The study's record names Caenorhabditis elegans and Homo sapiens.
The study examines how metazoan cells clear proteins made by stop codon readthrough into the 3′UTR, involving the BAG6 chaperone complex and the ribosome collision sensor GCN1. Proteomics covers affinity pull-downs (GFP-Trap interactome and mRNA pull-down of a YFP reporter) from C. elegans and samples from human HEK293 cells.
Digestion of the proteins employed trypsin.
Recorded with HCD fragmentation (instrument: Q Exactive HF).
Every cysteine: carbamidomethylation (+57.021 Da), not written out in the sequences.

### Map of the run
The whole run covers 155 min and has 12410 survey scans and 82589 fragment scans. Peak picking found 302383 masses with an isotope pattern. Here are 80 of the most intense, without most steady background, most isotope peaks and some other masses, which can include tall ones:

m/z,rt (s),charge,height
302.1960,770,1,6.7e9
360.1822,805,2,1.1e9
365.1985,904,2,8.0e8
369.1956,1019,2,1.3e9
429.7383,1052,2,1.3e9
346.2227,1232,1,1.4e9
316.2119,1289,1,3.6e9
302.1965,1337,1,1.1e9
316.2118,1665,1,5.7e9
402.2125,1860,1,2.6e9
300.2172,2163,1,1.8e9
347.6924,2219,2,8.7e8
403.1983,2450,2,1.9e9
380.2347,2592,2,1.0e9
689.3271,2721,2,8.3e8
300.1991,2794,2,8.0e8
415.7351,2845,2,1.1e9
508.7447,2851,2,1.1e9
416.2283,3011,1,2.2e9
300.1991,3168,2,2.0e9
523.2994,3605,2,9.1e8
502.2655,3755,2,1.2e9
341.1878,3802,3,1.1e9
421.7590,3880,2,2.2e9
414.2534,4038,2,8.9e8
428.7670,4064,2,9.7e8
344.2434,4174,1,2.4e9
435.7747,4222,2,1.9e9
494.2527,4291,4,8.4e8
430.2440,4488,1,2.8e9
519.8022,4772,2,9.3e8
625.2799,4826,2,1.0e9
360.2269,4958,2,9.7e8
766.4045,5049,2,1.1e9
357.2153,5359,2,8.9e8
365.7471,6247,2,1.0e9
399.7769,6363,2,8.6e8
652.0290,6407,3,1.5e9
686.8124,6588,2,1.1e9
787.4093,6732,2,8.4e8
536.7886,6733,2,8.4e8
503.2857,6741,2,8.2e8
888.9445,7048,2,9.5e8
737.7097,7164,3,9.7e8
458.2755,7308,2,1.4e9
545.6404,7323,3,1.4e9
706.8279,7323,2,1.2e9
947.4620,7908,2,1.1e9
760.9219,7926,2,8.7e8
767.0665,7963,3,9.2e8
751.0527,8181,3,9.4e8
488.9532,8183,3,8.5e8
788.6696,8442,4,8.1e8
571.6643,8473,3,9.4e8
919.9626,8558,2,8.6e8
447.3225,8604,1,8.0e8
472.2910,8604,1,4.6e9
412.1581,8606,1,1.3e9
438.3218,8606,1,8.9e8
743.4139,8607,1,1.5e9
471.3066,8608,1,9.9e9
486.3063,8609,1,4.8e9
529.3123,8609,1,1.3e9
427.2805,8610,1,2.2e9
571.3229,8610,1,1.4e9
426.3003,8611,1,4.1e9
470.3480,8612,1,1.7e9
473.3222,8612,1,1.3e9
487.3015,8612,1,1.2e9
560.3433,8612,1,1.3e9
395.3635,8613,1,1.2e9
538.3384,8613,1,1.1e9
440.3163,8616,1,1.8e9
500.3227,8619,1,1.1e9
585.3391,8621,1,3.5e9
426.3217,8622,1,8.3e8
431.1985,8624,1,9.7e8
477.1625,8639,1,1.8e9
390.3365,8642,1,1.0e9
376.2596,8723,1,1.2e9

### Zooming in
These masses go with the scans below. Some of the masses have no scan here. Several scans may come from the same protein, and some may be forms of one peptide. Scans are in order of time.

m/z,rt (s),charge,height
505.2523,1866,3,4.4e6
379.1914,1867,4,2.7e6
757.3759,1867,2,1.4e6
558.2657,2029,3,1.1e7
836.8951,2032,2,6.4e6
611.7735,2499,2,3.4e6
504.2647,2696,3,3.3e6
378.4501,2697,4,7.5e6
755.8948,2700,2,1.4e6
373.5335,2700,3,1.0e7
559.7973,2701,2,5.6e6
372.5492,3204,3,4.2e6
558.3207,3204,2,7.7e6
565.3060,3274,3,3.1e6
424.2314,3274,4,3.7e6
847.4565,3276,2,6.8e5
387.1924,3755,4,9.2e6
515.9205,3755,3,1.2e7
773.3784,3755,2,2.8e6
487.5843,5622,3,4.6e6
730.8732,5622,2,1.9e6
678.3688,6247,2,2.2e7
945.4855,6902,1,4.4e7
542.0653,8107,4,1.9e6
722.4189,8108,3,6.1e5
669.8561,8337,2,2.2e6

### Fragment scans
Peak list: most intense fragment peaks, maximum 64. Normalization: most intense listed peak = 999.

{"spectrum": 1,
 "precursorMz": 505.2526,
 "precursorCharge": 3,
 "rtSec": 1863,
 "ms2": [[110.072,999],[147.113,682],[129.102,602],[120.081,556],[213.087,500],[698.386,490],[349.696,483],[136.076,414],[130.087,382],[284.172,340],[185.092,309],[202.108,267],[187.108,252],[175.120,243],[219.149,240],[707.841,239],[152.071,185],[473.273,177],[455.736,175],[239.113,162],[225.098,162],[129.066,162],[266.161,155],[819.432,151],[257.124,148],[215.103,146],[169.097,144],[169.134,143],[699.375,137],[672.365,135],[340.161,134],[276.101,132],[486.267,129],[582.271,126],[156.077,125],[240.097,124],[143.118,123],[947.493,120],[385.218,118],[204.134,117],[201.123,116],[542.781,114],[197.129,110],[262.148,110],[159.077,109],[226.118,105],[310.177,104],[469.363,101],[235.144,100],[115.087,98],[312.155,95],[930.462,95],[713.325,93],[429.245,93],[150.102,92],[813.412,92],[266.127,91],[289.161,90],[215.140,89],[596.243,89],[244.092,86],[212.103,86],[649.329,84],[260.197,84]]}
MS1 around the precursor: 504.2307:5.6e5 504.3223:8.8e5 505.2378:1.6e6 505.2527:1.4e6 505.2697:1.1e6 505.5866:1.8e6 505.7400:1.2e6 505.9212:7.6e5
Interpreted peaks: 147.113 is y1, 284.172 is y2, 385.218 is y3, 486.267 is y4, 672.365 is y6, 819.432 is y7, 947.493 is y8, 542.781 is y9 2+, 707.841 is y12 2+, 215.103 is b2, 129.102 is y1-H2O, 130.087 is y1-NH3, 266.161 is y2-H2O, 930.462 is y8-NH3, 187.108 is a2, 340.161 is TTH internal, 110.072 is H immonium, 120.081 is F immonium
Hits:
1. VDQSHQFSVTTHK (confidence 99%)

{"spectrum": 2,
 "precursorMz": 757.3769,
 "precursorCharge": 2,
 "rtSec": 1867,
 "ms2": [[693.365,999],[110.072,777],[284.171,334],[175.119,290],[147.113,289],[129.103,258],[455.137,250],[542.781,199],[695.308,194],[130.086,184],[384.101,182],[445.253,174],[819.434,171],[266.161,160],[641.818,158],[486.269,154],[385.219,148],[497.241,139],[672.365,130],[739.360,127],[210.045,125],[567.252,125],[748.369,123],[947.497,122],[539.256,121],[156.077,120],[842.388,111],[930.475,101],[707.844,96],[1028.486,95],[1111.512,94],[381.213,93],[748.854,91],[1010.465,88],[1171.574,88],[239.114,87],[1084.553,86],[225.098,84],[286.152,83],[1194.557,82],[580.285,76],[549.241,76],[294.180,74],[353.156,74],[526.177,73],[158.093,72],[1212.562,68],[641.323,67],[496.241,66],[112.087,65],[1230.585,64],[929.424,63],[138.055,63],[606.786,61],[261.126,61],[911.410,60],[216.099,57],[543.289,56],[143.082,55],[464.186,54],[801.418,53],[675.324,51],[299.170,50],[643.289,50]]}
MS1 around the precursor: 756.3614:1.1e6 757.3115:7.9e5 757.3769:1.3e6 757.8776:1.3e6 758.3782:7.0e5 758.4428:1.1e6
The same neutral mass as scan 1, at another charge and at about the same time. The peaks in common include that scan's y2, y3, y4, y6, y7, y8, y9 2+ and y12 2+.
Interpreted peaks: 147.113 is y1, 284.171 is y2, 385.219 is y3, 486.269 is y4, 672.365 is y6, 819.434 is y7, 947.497 is y8, 1084.553 is y9, 542.781 is y9 2+, 1171.574 is y10, 707.844 is y12 2+, 567.252 is b5, 695.308 is b6, 842.388 is b7, 929.424 is b8, 1028.486 is b9, 1230.585 is b11, 129.103 is y1-H2O, 130.086 is y1-NH3, 266.161 is y2-H2O, 801.418 is y7-H2O, 930.475 is y8-NH3, 641.323 is y11-H2O 2+, 641.818 is y11-NH3 2+, 549.241 is b5-H2O, 911.410 is b8-H2O, 1010.465 is b9-H2O, 1111.512 is b10-H2O, 1212.562 is b11-H2O, 606.786 is b11-H2O 2+, 675.324 is b12-H2O 2+, 539.256 is a5, 748.369 is p-H2O 2+, 748.854 is p-NH3 2+, 216.099 is QS internal, 225.098 is SH internal, 239.114 is TH internal, 353.156 is QSH internal, 110.072 is H immonium
Hits:
1. VDQSHQFSVTTHK (confidence 99%)

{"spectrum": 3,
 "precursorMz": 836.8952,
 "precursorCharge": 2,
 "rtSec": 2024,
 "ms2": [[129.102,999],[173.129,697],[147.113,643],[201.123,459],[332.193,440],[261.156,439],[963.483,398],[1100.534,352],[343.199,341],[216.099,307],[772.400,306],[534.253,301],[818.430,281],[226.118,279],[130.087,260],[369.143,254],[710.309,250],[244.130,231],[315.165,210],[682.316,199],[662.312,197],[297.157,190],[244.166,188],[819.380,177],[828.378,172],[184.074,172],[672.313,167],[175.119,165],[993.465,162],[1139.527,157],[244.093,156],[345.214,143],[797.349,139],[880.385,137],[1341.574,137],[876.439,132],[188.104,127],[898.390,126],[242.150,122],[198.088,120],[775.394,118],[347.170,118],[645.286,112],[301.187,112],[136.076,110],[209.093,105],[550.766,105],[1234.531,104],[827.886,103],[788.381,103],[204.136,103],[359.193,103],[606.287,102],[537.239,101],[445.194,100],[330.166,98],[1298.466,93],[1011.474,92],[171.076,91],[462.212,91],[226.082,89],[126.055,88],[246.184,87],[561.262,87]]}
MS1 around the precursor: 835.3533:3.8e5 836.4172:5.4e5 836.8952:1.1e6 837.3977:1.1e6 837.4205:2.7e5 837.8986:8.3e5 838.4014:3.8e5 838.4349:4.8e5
Interpreted peaks: 147.113 is y1, 261.156 is y2, 332.193 is y3, 534.253 is y5, 662.312 is y6, 775.394 is y7, 876.439 is y8, 963.483 is y9, 1100.534 is y10, 550.766 is y10 2+, 672.313 is y12 2+, 201.123 is b2, 330.166 is b3, 445.194 is b4, 710.309 is b6, 797.349 is b7, 898.390 is b8, 1011.474 is b9, 1139.527 is b10, 129.102 is y1-H2O, 130.087 is y1-NH3, 244.130 is y2-NH3, 315.165 is y3-NH3, 645.286 is y6-NH3, 606.287 is y11-NH3 2+, 880.385 is b8-H2O, 993.465 is b9-H2O, 561.262 is b10-H2O 2+, 173.129 is a2, 682.316 is a6, 827.886 is p-H2O 2+, 828.378 is p-NH3 2+, 188.104 is QS-CO internal, 198.088 is QS-H2O internal, 216.099 is QS internal, 242.150 is LQ internal, 244.093 is DQ internal, 343.199 is TLQ internal
Hits:
1. SLEDQHSTLQSDANK (confidence 99%)

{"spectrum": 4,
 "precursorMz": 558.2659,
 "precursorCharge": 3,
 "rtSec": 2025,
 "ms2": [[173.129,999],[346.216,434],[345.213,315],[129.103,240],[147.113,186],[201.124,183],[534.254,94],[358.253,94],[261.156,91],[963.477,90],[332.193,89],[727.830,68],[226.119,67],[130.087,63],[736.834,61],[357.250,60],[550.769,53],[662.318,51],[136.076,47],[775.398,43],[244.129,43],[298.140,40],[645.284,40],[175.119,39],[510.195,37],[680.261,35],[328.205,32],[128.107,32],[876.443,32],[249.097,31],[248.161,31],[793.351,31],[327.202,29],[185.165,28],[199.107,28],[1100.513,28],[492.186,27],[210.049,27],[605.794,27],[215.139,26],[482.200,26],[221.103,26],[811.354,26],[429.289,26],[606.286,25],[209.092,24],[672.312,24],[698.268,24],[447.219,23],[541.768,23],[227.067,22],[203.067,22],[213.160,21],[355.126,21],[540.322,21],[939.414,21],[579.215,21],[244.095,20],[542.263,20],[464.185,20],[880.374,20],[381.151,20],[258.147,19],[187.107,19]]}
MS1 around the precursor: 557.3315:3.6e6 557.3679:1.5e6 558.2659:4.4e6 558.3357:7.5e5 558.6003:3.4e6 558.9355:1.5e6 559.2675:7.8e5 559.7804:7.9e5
The same neutral mass as scan 3, in a different charge state and at about the same time. Recurring here: scan 3's y3, y5, y6, y7, y8, y9, y10 2+ and y12 2+.
Interpreted peaks: 147.113 is y1, 261.156 is y2, 332.193 is y3, 447.219 is y4, 534.254 is y5, 662.318 is y6, 775.398 is y7, 876.443 is y8, 963.477 is y9, 550.769 is y10 2+, 672.312 is y12 2+, 736.834 is y13 2+, 201.124 is b2, 129.103 is y1-H2O, 130.087 is y1-NH3, 244.129 is y2-NH3, 645.284 is y6-NH3, 541.768 is y10-H2O 2+, 542.263 is y10-NH3 2+, 605.794 is y11-H2O 2+, 606.286 is y11-NH3 2+, 727.830 is y13-H2O 2+, 880.374 is b8-H2O, 173.129 is a2, 203.067 is SD internal, 215.139 is TL internal, 244.095 is DQ internal, 381.151 is DQH internal, 510.195 is EDQH internal
Hits:
1. SLEDQHSTLQSDANK (confidence 99%)

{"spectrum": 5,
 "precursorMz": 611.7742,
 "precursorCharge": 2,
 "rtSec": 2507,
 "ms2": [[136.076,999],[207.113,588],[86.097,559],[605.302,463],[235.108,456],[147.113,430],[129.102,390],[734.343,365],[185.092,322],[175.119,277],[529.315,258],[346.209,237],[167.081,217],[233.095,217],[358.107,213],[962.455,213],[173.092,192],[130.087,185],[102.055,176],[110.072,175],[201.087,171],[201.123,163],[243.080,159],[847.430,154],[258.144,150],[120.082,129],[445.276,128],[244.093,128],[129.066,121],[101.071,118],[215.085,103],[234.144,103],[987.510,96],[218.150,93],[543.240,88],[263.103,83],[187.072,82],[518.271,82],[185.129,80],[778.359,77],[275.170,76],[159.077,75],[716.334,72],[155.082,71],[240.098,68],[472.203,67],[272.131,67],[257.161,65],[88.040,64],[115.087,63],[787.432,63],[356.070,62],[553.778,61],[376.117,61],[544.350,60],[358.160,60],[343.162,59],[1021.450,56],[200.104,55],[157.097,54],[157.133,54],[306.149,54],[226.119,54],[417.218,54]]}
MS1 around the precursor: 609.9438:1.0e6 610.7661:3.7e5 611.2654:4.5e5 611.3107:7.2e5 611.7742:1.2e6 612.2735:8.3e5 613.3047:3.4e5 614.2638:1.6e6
Interpreted peaks: 175.119 is y1, 417.218 is y3, 518.271 is y4, 605.302 is y5, 734.343 is y6, 847.430 is y7, 962.455 is y8, 376.117 is b3, 716.334 is y6-H2O, 243.080 is b2-H2O, 358.107 is b3-H2O, 102.055 is a1, 233.095 is a2, 358.160 is DLE internal, 86.097 is L/I immonium, 88.040 is D immonium, 101.071 is Q immonium
Hits:
1. EMDLESTQNR (confidence 99%)

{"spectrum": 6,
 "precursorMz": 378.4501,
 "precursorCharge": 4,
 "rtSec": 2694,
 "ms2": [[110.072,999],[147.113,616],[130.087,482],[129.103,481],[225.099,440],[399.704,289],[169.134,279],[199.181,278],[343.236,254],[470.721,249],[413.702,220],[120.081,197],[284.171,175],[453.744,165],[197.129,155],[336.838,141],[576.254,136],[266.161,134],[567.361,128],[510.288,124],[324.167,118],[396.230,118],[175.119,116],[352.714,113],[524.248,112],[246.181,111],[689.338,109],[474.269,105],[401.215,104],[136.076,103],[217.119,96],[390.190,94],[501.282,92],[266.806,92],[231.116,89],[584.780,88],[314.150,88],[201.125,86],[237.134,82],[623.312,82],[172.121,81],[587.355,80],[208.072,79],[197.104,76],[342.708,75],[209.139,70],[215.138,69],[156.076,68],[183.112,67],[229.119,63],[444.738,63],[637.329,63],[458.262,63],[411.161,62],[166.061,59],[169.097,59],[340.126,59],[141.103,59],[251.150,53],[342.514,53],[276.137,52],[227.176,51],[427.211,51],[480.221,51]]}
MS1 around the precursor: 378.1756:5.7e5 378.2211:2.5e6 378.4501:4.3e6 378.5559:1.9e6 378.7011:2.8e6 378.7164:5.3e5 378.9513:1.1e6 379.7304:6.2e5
Interpreted peaks: 147.113 is y1, 246.181 is y2, 343.236 is y3, 172.121 is y3 2+, 458.262 is y4, 225.099 is b2, 324.167 is b3, 231.116 is b4 2+, 576.254 is b5, 689.338 is b6, 413.702 is b7 2+, 276.137 is b7 3+, 470.721 is b8 2+, 314.150 is b8 3+, 584.780 is b10 2+, 390.190 is b10 3+, 129.103 is y1-H2O, 130.087 is y1-NH3, 197.104 is a2, 169.134 is PV-CO internal, 197.129 is PV internal, 201.125 is DL-CO internal, 209.139 is HV-CO internal, 229.119 is DL internal, 237.134 is HV internal, 251.150 is LH internal, 480.221 is DLHN internal, 110.072 is H immonium
Hits:
1. SHVHDLHNLDPVK (confidence 99%)

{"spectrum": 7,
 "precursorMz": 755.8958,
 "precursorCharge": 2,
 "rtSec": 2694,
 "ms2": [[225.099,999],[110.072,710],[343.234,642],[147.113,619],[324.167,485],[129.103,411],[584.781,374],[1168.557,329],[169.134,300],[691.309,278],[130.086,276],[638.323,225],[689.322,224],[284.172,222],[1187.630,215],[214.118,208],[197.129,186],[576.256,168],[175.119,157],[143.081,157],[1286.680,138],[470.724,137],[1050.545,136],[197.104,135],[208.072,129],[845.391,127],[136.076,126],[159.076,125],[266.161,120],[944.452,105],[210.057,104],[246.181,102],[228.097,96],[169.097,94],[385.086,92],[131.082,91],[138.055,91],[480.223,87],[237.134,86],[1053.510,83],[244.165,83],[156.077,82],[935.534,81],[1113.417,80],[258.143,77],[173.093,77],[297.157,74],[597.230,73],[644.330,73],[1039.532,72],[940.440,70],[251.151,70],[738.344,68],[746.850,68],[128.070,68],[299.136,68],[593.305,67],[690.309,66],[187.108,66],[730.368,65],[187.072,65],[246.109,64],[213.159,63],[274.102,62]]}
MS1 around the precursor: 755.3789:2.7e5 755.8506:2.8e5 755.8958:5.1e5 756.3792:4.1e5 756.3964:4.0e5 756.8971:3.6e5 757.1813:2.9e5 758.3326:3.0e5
Same neutral mass as scan 6, in a different charge state and at about the same time. The peaks in common include that scan's b2, b3, b5, b8 2+, b10 2+, y1, y2 and y3.
Interpreted peaks: 147.113 is y1, 246.181 is y2, 343.234 is y3, 935.534 is y8, 1050.545 is y9, 1187.630 is y10, 1286.680 is y11, 225.099 is b2, 324.167 is b3, 576.256 is b5, 940.440 is b8, 470.724 is b8 2+, 1053.510 is b9, 1168.557 is b10, 584.781 is b10 2+, 129.103 is y1-H2O, 130.086 is y1-NH3, 197.104 is a2, 169.134 is PV-CO internal, 197.129 is PV internal, 237.134 is HV internal, 251.151 is LH internal, 480.223 is DLHN internal, 110.072 is H immonium
Hits:
1. SHVHDLHNLDPVK (confidence 99%)

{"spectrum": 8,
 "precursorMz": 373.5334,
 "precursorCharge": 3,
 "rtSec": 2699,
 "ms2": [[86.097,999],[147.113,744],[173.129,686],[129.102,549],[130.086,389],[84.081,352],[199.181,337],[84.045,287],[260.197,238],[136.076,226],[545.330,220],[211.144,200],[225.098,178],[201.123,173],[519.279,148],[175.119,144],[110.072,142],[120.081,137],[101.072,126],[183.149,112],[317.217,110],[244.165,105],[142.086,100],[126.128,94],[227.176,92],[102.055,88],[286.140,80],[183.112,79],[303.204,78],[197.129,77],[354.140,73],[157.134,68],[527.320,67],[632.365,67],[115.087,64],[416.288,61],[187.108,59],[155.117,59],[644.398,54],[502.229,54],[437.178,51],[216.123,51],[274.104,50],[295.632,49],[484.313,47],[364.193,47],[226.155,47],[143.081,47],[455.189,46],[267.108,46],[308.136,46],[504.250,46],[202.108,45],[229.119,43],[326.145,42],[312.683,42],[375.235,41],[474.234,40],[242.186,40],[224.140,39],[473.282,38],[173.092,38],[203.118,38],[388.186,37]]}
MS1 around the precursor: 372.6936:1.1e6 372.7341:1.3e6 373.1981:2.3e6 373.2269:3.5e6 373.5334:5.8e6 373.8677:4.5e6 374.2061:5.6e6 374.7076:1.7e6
Interpreted peaks: 147.113 is y1, 260.197 is y2, 326.145 is b3, 455.189 is b4, 129.102 is y1-H2O, 130.086 is y1-NH3, 242.186 is y2-H2O, 484.313 is y4-NH3, 308.136 is b3-H2O, 437.178 is b4-H2O, 354.140 is SHE internal, 84.045 is E-H2O immonium, 84.081 is K-NH3 immonium, 86.097 is L/I immonium, 101.072 is Q immonium, 102.055 is E immonium, 110.072 is H immonium, 136.076 is Y immonium
Hits:
1. TSHEYQLLK (confidence 98%)

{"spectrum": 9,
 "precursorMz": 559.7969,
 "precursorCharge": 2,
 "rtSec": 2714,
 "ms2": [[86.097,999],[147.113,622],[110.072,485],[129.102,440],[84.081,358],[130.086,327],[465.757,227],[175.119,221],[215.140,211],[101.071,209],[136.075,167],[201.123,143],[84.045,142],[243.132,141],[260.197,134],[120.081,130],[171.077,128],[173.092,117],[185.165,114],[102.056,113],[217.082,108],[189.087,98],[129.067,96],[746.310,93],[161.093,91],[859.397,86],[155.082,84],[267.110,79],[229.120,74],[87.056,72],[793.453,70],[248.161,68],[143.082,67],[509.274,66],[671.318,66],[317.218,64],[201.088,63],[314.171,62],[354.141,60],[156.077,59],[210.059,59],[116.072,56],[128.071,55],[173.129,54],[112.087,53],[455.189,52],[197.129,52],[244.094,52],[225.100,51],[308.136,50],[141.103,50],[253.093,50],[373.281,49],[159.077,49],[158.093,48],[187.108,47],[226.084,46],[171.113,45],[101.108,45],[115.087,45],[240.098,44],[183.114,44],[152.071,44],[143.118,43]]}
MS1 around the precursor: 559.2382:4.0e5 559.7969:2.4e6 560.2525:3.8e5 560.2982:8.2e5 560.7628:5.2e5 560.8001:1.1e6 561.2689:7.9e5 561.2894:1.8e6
Same neutral mass as scan 8, in a different charge state and at about the same time. Shared peaks include scan 8's b4, y1 and y2.
Interpreted peaks: 147.113 is y1, 260.197 is y2, 373.281 is y3, 793.453 is y6, 465.757 is y7 2+, 509.274 is y8 2+, 189.087 is b2, 455.189 is b4, 746.310 is b6, 859.397 is b7, 129.102 is y1-H2O, 130.086 is y1-NH3, 171.077 is b2-H2O, 308.136 is b3-H2O, 161.093 is a2, 225.100 is SH internal, 267.110 is HE internal, 354.141 is SHE internal, 84.045 is E-H2O immonium, 84.081 is K-NH3 immonium, 86.097 is L/I immonium, 101.071 is Q immonium, 101.108 is K immonium, 102.056 is E immonium, 110.072 is H immonium, 136.075 is Y immonium
Hits:
1. TSHEYQLLK (confidence 99%)

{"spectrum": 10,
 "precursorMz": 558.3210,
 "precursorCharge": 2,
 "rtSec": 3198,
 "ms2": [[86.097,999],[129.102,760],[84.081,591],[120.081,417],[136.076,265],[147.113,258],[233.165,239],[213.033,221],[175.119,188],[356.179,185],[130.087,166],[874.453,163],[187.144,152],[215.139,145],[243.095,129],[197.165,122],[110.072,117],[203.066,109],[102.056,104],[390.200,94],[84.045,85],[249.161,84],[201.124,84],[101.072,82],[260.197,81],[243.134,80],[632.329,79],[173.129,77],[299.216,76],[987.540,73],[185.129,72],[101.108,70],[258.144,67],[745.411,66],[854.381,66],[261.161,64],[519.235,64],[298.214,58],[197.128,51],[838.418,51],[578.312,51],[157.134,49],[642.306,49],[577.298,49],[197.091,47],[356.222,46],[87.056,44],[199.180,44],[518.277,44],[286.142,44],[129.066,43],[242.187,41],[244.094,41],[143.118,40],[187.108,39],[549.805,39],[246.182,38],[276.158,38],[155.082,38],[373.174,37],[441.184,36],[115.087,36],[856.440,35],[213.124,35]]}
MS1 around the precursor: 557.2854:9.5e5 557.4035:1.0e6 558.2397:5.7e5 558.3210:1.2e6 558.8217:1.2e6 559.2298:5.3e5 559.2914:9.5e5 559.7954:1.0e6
Interpreted peaks: 147.113 is y1, 276.158 is y2, 390.200 is y3, 519.235 is y4, 632.329 is y5, 745.411 is y6, 874.453 is y7, 987.540 is y8, 242.187 is b2, 129.102 is y1-H2O, 130.087 is y1-NH3, 258.144 is y2-H2O, 373.174 is y3-NH3, 856.440 is y7-H2O, 101.108 is a1, 549.805 is p-NH3 2+, 84.045 is E-H2O immonium, 84.081 is K-NH3 immonium, 86.097 is L/I immonium, 87.056 is N immonium, 102.056 is E immonium
Hits:
1. KIELLENEK (confidence 99%)

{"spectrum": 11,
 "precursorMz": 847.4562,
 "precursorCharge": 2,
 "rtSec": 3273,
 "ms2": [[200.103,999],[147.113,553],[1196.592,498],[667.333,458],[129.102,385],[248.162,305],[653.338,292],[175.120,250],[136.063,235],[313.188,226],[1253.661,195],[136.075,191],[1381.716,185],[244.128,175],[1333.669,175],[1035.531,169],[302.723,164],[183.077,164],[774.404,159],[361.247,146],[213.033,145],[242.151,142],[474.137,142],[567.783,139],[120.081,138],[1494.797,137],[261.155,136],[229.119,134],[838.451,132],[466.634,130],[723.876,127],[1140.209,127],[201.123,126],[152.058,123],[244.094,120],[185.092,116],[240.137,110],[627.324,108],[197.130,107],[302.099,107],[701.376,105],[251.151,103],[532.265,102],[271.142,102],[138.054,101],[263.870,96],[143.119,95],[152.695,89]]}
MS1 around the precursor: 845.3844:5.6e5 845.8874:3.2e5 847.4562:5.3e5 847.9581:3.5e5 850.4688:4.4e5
Interpreted peaks: 147.113 is y1, 248.162 is y2, 361.247 is y3, 1253.661 is y11, 627.324 is y11 2+, 1381.716 is y12, 1494.797 is y13, 200.103 is b2, 313.188 is b3, 1196.592 is b11, 1333.669 is b12, 667.333 is b12 2+, 723.876 is b13 2+, 774.404 is b14 2+, 129.102 is y1-H2O, 183.077 is b2-NH3, 838.451 is p-H2O 2+, 201.123 is ID-CO internal, 229.119 is ID internal, 242.151 is QL internal, 251.151 is HL internal, 271.142 is QAA internal
Hits:
1. AQLQAANDRIDHLTK (confidence 99%)

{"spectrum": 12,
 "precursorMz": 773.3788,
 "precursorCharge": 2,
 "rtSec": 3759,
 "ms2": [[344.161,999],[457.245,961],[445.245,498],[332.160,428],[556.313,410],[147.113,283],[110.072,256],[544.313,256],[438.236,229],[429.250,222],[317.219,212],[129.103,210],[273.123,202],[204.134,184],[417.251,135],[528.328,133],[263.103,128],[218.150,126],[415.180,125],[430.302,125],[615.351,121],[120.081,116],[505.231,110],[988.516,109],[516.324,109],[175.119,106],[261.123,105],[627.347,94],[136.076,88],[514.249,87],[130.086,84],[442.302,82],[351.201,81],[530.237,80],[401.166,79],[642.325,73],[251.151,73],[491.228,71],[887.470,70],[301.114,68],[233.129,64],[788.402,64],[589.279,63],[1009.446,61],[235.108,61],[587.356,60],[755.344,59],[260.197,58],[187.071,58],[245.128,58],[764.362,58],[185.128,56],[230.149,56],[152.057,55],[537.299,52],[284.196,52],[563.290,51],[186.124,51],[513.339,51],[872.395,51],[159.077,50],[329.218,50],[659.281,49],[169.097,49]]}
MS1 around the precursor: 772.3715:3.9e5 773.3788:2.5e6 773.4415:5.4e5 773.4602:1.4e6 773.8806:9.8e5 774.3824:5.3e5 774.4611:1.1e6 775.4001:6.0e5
Interpreted peaks: 147.113 is y1, 204.134 is y2, 351.201 is y3, 438.236 is y4, 537.299 is y5, 788.402 is y7, 887.470 is y8, 988.516 is y9, 563.290 is y10 2+, 642.325 is y12 2+, 263.103 is b2, 659.281 is b6, 872.395 is b8, 1009.446 is b9, 505.231 is b9 2+, 129.103 is y1-H2O, 130.086 is y1-NH3, 186.124 is y2-H2O, 589.279 is b11-H2O 2+, 235.108 is a2, 764.362 is p-H2O 2+, 110.072 is H immonium, 120.081 is F immonium
Hits:
1. FDASHTVNHVSFGK (confidence 99%)

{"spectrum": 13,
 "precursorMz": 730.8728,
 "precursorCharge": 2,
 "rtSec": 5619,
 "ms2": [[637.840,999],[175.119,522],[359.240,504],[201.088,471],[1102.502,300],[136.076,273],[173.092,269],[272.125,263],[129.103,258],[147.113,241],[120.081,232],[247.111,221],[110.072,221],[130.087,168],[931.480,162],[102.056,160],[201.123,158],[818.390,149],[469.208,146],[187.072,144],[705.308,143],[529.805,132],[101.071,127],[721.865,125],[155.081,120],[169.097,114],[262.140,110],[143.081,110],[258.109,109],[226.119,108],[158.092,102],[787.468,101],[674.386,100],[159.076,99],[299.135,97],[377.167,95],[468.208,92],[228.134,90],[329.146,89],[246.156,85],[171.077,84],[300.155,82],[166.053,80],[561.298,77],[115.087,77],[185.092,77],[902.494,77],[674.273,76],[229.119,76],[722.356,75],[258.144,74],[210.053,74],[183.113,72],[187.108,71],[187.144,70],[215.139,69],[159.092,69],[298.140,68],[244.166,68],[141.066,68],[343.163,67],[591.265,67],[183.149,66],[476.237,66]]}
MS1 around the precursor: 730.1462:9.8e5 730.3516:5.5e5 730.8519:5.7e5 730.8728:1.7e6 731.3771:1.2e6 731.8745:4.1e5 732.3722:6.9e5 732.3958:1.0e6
Interpreted peaks: 175.119 is y1, 359.240 is y3, 561.298 is y5, 674.386 is y6, 787.468 is y7, 902.494 is y8, 529.805 is y9 2+, 637.840 is y11 2+, 187.072 is b2, 674.273 is b6, 1102.502 is b10, 158.092 is y1-NH3, 159.076 is a2, 721.865 is p-H2O 2+, 722.356 is p-NH3 2+, 300.155 is DAL internal, 102.056 is E immonium
Hits:
1. ADSERDILSDALR (confidence 99%)
Likely also present: AEAADALINDVDDK, 2+, precursor 730.35. Ions: 147.113 is y1, 201.088 is b2, 262.140 is y2, 272.125 is b3, 343.163 is b4, 377.167 is y3, 476.237 is y4, 591.265 is y5, 705.308 is y6, 818.390 is y7, 931.480 is y8

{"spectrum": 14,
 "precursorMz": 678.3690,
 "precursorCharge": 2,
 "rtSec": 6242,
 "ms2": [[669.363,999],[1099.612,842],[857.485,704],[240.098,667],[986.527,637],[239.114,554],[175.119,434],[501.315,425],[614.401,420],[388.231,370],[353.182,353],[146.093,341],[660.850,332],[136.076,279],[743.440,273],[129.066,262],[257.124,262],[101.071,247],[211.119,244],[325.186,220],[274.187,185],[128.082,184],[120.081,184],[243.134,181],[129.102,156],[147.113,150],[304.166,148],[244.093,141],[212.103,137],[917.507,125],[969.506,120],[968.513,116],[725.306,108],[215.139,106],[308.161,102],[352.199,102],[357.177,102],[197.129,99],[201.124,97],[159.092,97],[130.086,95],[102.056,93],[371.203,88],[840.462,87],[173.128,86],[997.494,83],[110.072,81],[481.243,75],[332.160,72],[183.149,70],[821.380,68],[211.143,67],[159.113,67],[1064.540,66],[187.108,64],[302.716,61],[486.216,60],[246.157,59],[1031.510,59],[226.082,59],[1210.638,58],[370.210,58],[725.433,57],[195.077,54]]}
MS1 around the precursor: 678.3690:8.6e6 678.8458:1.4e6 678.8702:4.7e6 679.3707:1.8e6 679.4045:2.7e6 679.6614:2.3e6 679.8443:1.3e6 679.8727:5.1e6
Interpreted peaks: 175.119 is y1, 274.187 is y2, 388.231 is y3, 501.315 is y4, 614.401 is y5, 743.440 is y6, 857.485 is y7, 986.527 is y8, 1099.612 is y9, 257.124 is b2, 370.210 is b3, 968.513 is b8, 371.203 is y3-NH3, 725.433 is y6-H2O, 840.462 is y7-NH3, 969.506 is y8-NH3, 1210.638 is y10-NH3, 239.114 is b2-H2O, 240.098 is b2-NH3, 352.199 is b3-H2O, 353.182 is b3-NH3, 481.243 is b4-H2O, 725.306 is b6-NH3, 1064.540 is b9-H2O, 101.071 is a1, 669.363 is p-H2O 2+, 215.139 is LE-CO internal, 226.082 is EN-H2O internal, 243.134 is LE internal, 244.093 is EN internal, 357.177 is LEN internal, 486.216 is LENE internal, 102.056 is E immonium
Hits:
1. QQLENELLNVR (confidence 99%)

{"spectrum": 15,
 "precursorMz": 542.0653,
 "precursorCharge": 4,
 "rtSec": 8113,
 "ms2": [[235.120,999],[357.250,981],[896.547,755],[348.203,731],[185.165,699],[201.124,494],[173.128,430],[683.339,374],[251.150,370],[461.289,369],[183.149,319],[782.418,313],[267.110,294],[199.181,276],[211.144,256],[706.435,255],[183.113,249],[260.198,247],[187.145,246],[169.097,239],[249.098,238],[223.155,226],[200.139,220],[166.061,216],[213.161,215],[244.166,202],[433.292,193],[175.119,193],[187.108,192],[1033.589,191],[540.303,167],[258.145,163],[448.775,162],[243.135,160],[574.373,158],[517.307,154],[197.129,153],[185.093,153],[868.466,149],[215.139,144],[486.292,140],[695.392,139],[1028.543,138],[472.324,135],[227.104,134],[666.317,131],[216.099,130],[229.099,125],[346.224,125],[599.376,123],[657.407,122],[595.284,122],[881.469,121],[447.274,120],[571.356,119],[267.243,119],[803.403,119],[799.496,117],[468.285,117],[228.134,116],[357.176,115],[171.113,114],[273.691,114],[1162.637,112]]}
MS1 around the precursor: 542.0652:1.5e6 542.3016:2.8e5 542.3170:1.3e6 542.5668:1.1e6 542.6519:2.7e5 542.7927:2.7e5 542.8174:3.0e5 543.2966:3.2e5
Interpreted peaks: 260.198 is y2, 357.250 is y3, 486.292 is y4, 599.376 is y5, 799.496 is y7, 896.547 is y8, 448.775 is y8 2+, 517.307 is y9 2+, 1162.637 is y10, 695.392 is y12 2+, 211.144 is b2, 348.203 is b3, 461.289 is b4, 574.373 is b5, 468.285 is y4-H2O, 657.407 is b6-H2O, 183.149 is a2, 433.292 is a4, 357.176 is NIE internal, 540.303 is PSILE internal
Hits:
1. LPHIITTNIEHPSILEPLK (confidence 99%)

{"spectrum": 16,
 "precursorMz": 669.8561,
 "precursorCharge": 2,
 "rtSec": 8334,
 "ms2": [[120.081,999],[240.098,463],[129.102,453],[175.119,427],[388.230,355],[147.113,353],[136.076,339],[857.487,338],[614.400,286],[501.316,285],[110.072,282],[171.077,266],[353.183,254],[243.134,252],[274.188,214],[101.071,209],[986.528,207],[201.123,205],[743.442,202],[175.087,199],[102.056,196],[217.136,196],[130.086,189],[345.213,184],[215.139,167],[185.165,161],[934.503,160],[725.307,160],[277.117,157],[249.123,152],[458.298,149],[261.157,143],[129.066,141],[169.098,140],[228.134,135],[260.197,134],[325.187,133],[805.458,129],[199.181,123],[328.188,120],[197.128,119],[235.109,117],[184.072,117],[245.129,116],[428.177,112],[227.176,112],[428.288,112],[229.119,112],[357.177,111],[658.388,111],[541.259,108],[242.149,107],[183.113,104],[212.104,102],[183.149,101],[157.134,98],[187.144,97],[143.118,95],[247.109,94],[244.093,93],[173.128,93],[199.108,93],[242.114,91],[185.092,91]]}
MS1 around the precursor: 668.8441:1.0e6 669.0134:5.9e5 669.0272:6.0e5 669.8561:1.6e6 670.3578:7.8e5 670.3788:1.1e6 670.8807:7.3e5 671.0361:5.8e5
Relative to scan 14, this peptide measures about 17.03 Da lighter. Recurring here: scan 14's y1, y2, y3, y4, y5, y6, y7 and y8. Shifted by that mass: that scan's b2 to 240.098, b3 to 353.183.
Interpreted peaks: 175.119 is y1, 274.188 is y2, 388.230 is y3, 501.316 is y4, 614.400 is y5, 743.442 is y6, 857.487 is y7, 986.528 is y8, 240.098 is b2, 353.183 is b3, 725.307 is b6, 212.104 is a2, 325.187 is a3, 357.177 is LEN internal, 101.071 is Q immonium, 102.056 is E immonium
Hits:
1. (-17.03)-QQLENELLNVR (confidence 99%)

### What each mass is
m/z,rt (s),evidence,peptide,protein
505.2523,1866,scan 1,VDQSHQFSVTTHK,ergi-3
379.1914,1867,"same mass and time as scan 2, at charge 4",VDQSHQFSVTTHK,ergi-3
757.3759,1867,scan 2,VDQSHQFSVTTHK,ergi-3
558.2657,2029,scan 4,SLEDQHSTLQSDANK,lfi-1
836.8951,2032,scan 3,SLEDQHSTLQSDANK,lfi-1
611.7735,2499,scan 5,EMDLESTQNR,lfi-1
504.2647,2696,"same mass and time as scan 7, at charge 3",SHVHDLHNLDPVK,ergi-3
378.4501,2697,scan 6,SHVHDLHNLDPVK,ergi-3
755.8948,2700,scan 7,SHVHDLHNLDPVK,ergi-3
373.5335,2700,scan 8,TSHEYQLLK,lfi-1
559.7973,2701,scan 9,TSHEYQLLK,lfi-1
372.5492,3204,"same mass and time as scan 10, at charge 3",KIELLENEK,lfi-1
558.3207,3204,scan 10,KIELLENEK,lfi-1
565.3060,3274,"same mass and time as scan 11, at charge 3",AQLQAANDRIDHLTK,lfi-1
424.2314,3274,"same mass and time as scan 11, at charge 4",AQLQAANDRIDHLTK,lfi-1
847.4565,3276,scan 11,AQLQAANDRIDHLTK,lfi-1
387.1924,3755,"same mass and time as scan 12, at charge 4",FDASHTVNHVSFGK,ergi-3
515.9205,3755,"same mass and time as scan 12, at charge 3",FDASHTVNHVSFGK,ergi-3
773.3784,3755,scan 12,FDASHTVNHVSFGK,ergi-3
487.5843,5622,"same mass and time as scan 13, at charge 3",ADSERDILSDALR,lfi-1
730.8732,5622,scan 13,ADSERDILSDALR,lfi-1
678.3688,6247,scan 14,QQLENELLNVR,lfi-1
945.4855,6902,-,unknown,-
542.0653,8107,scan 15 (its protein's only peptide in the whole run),LPHIITTNIEHPSILEPLK,scly-1 (rests on one peptide)
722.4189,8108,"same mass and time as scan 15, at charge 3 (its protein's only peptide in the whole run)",LPHIITTNIEHPSILEPLK,scly-1 (rests on one peptide)
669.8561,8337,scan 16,(-17.03)-QQLENELLNVR,lfi-1

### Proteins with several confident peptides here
- Scans 1, 2, 6, 7 and 12: 3 peptides of Endoplasmic reticulum-Golgi intermediate compartment protein 3 (ergi-3, Q93878). These scans cover residues 226-252 and 293-305 of its 380 residues.
- Scans 3, 4, 5, 8, 9, 10, 11, 13, 14 and 16: 7 peptides of Rootletin-like coiled-coil domain-containing protein (lfi-1, H2L0I4). These scans cover residues 1327-1341, 1375-1384, 1387-1401, 1588-1600, 1958-1966, 1984-1994 and 2101-2109 of its 2392 residues.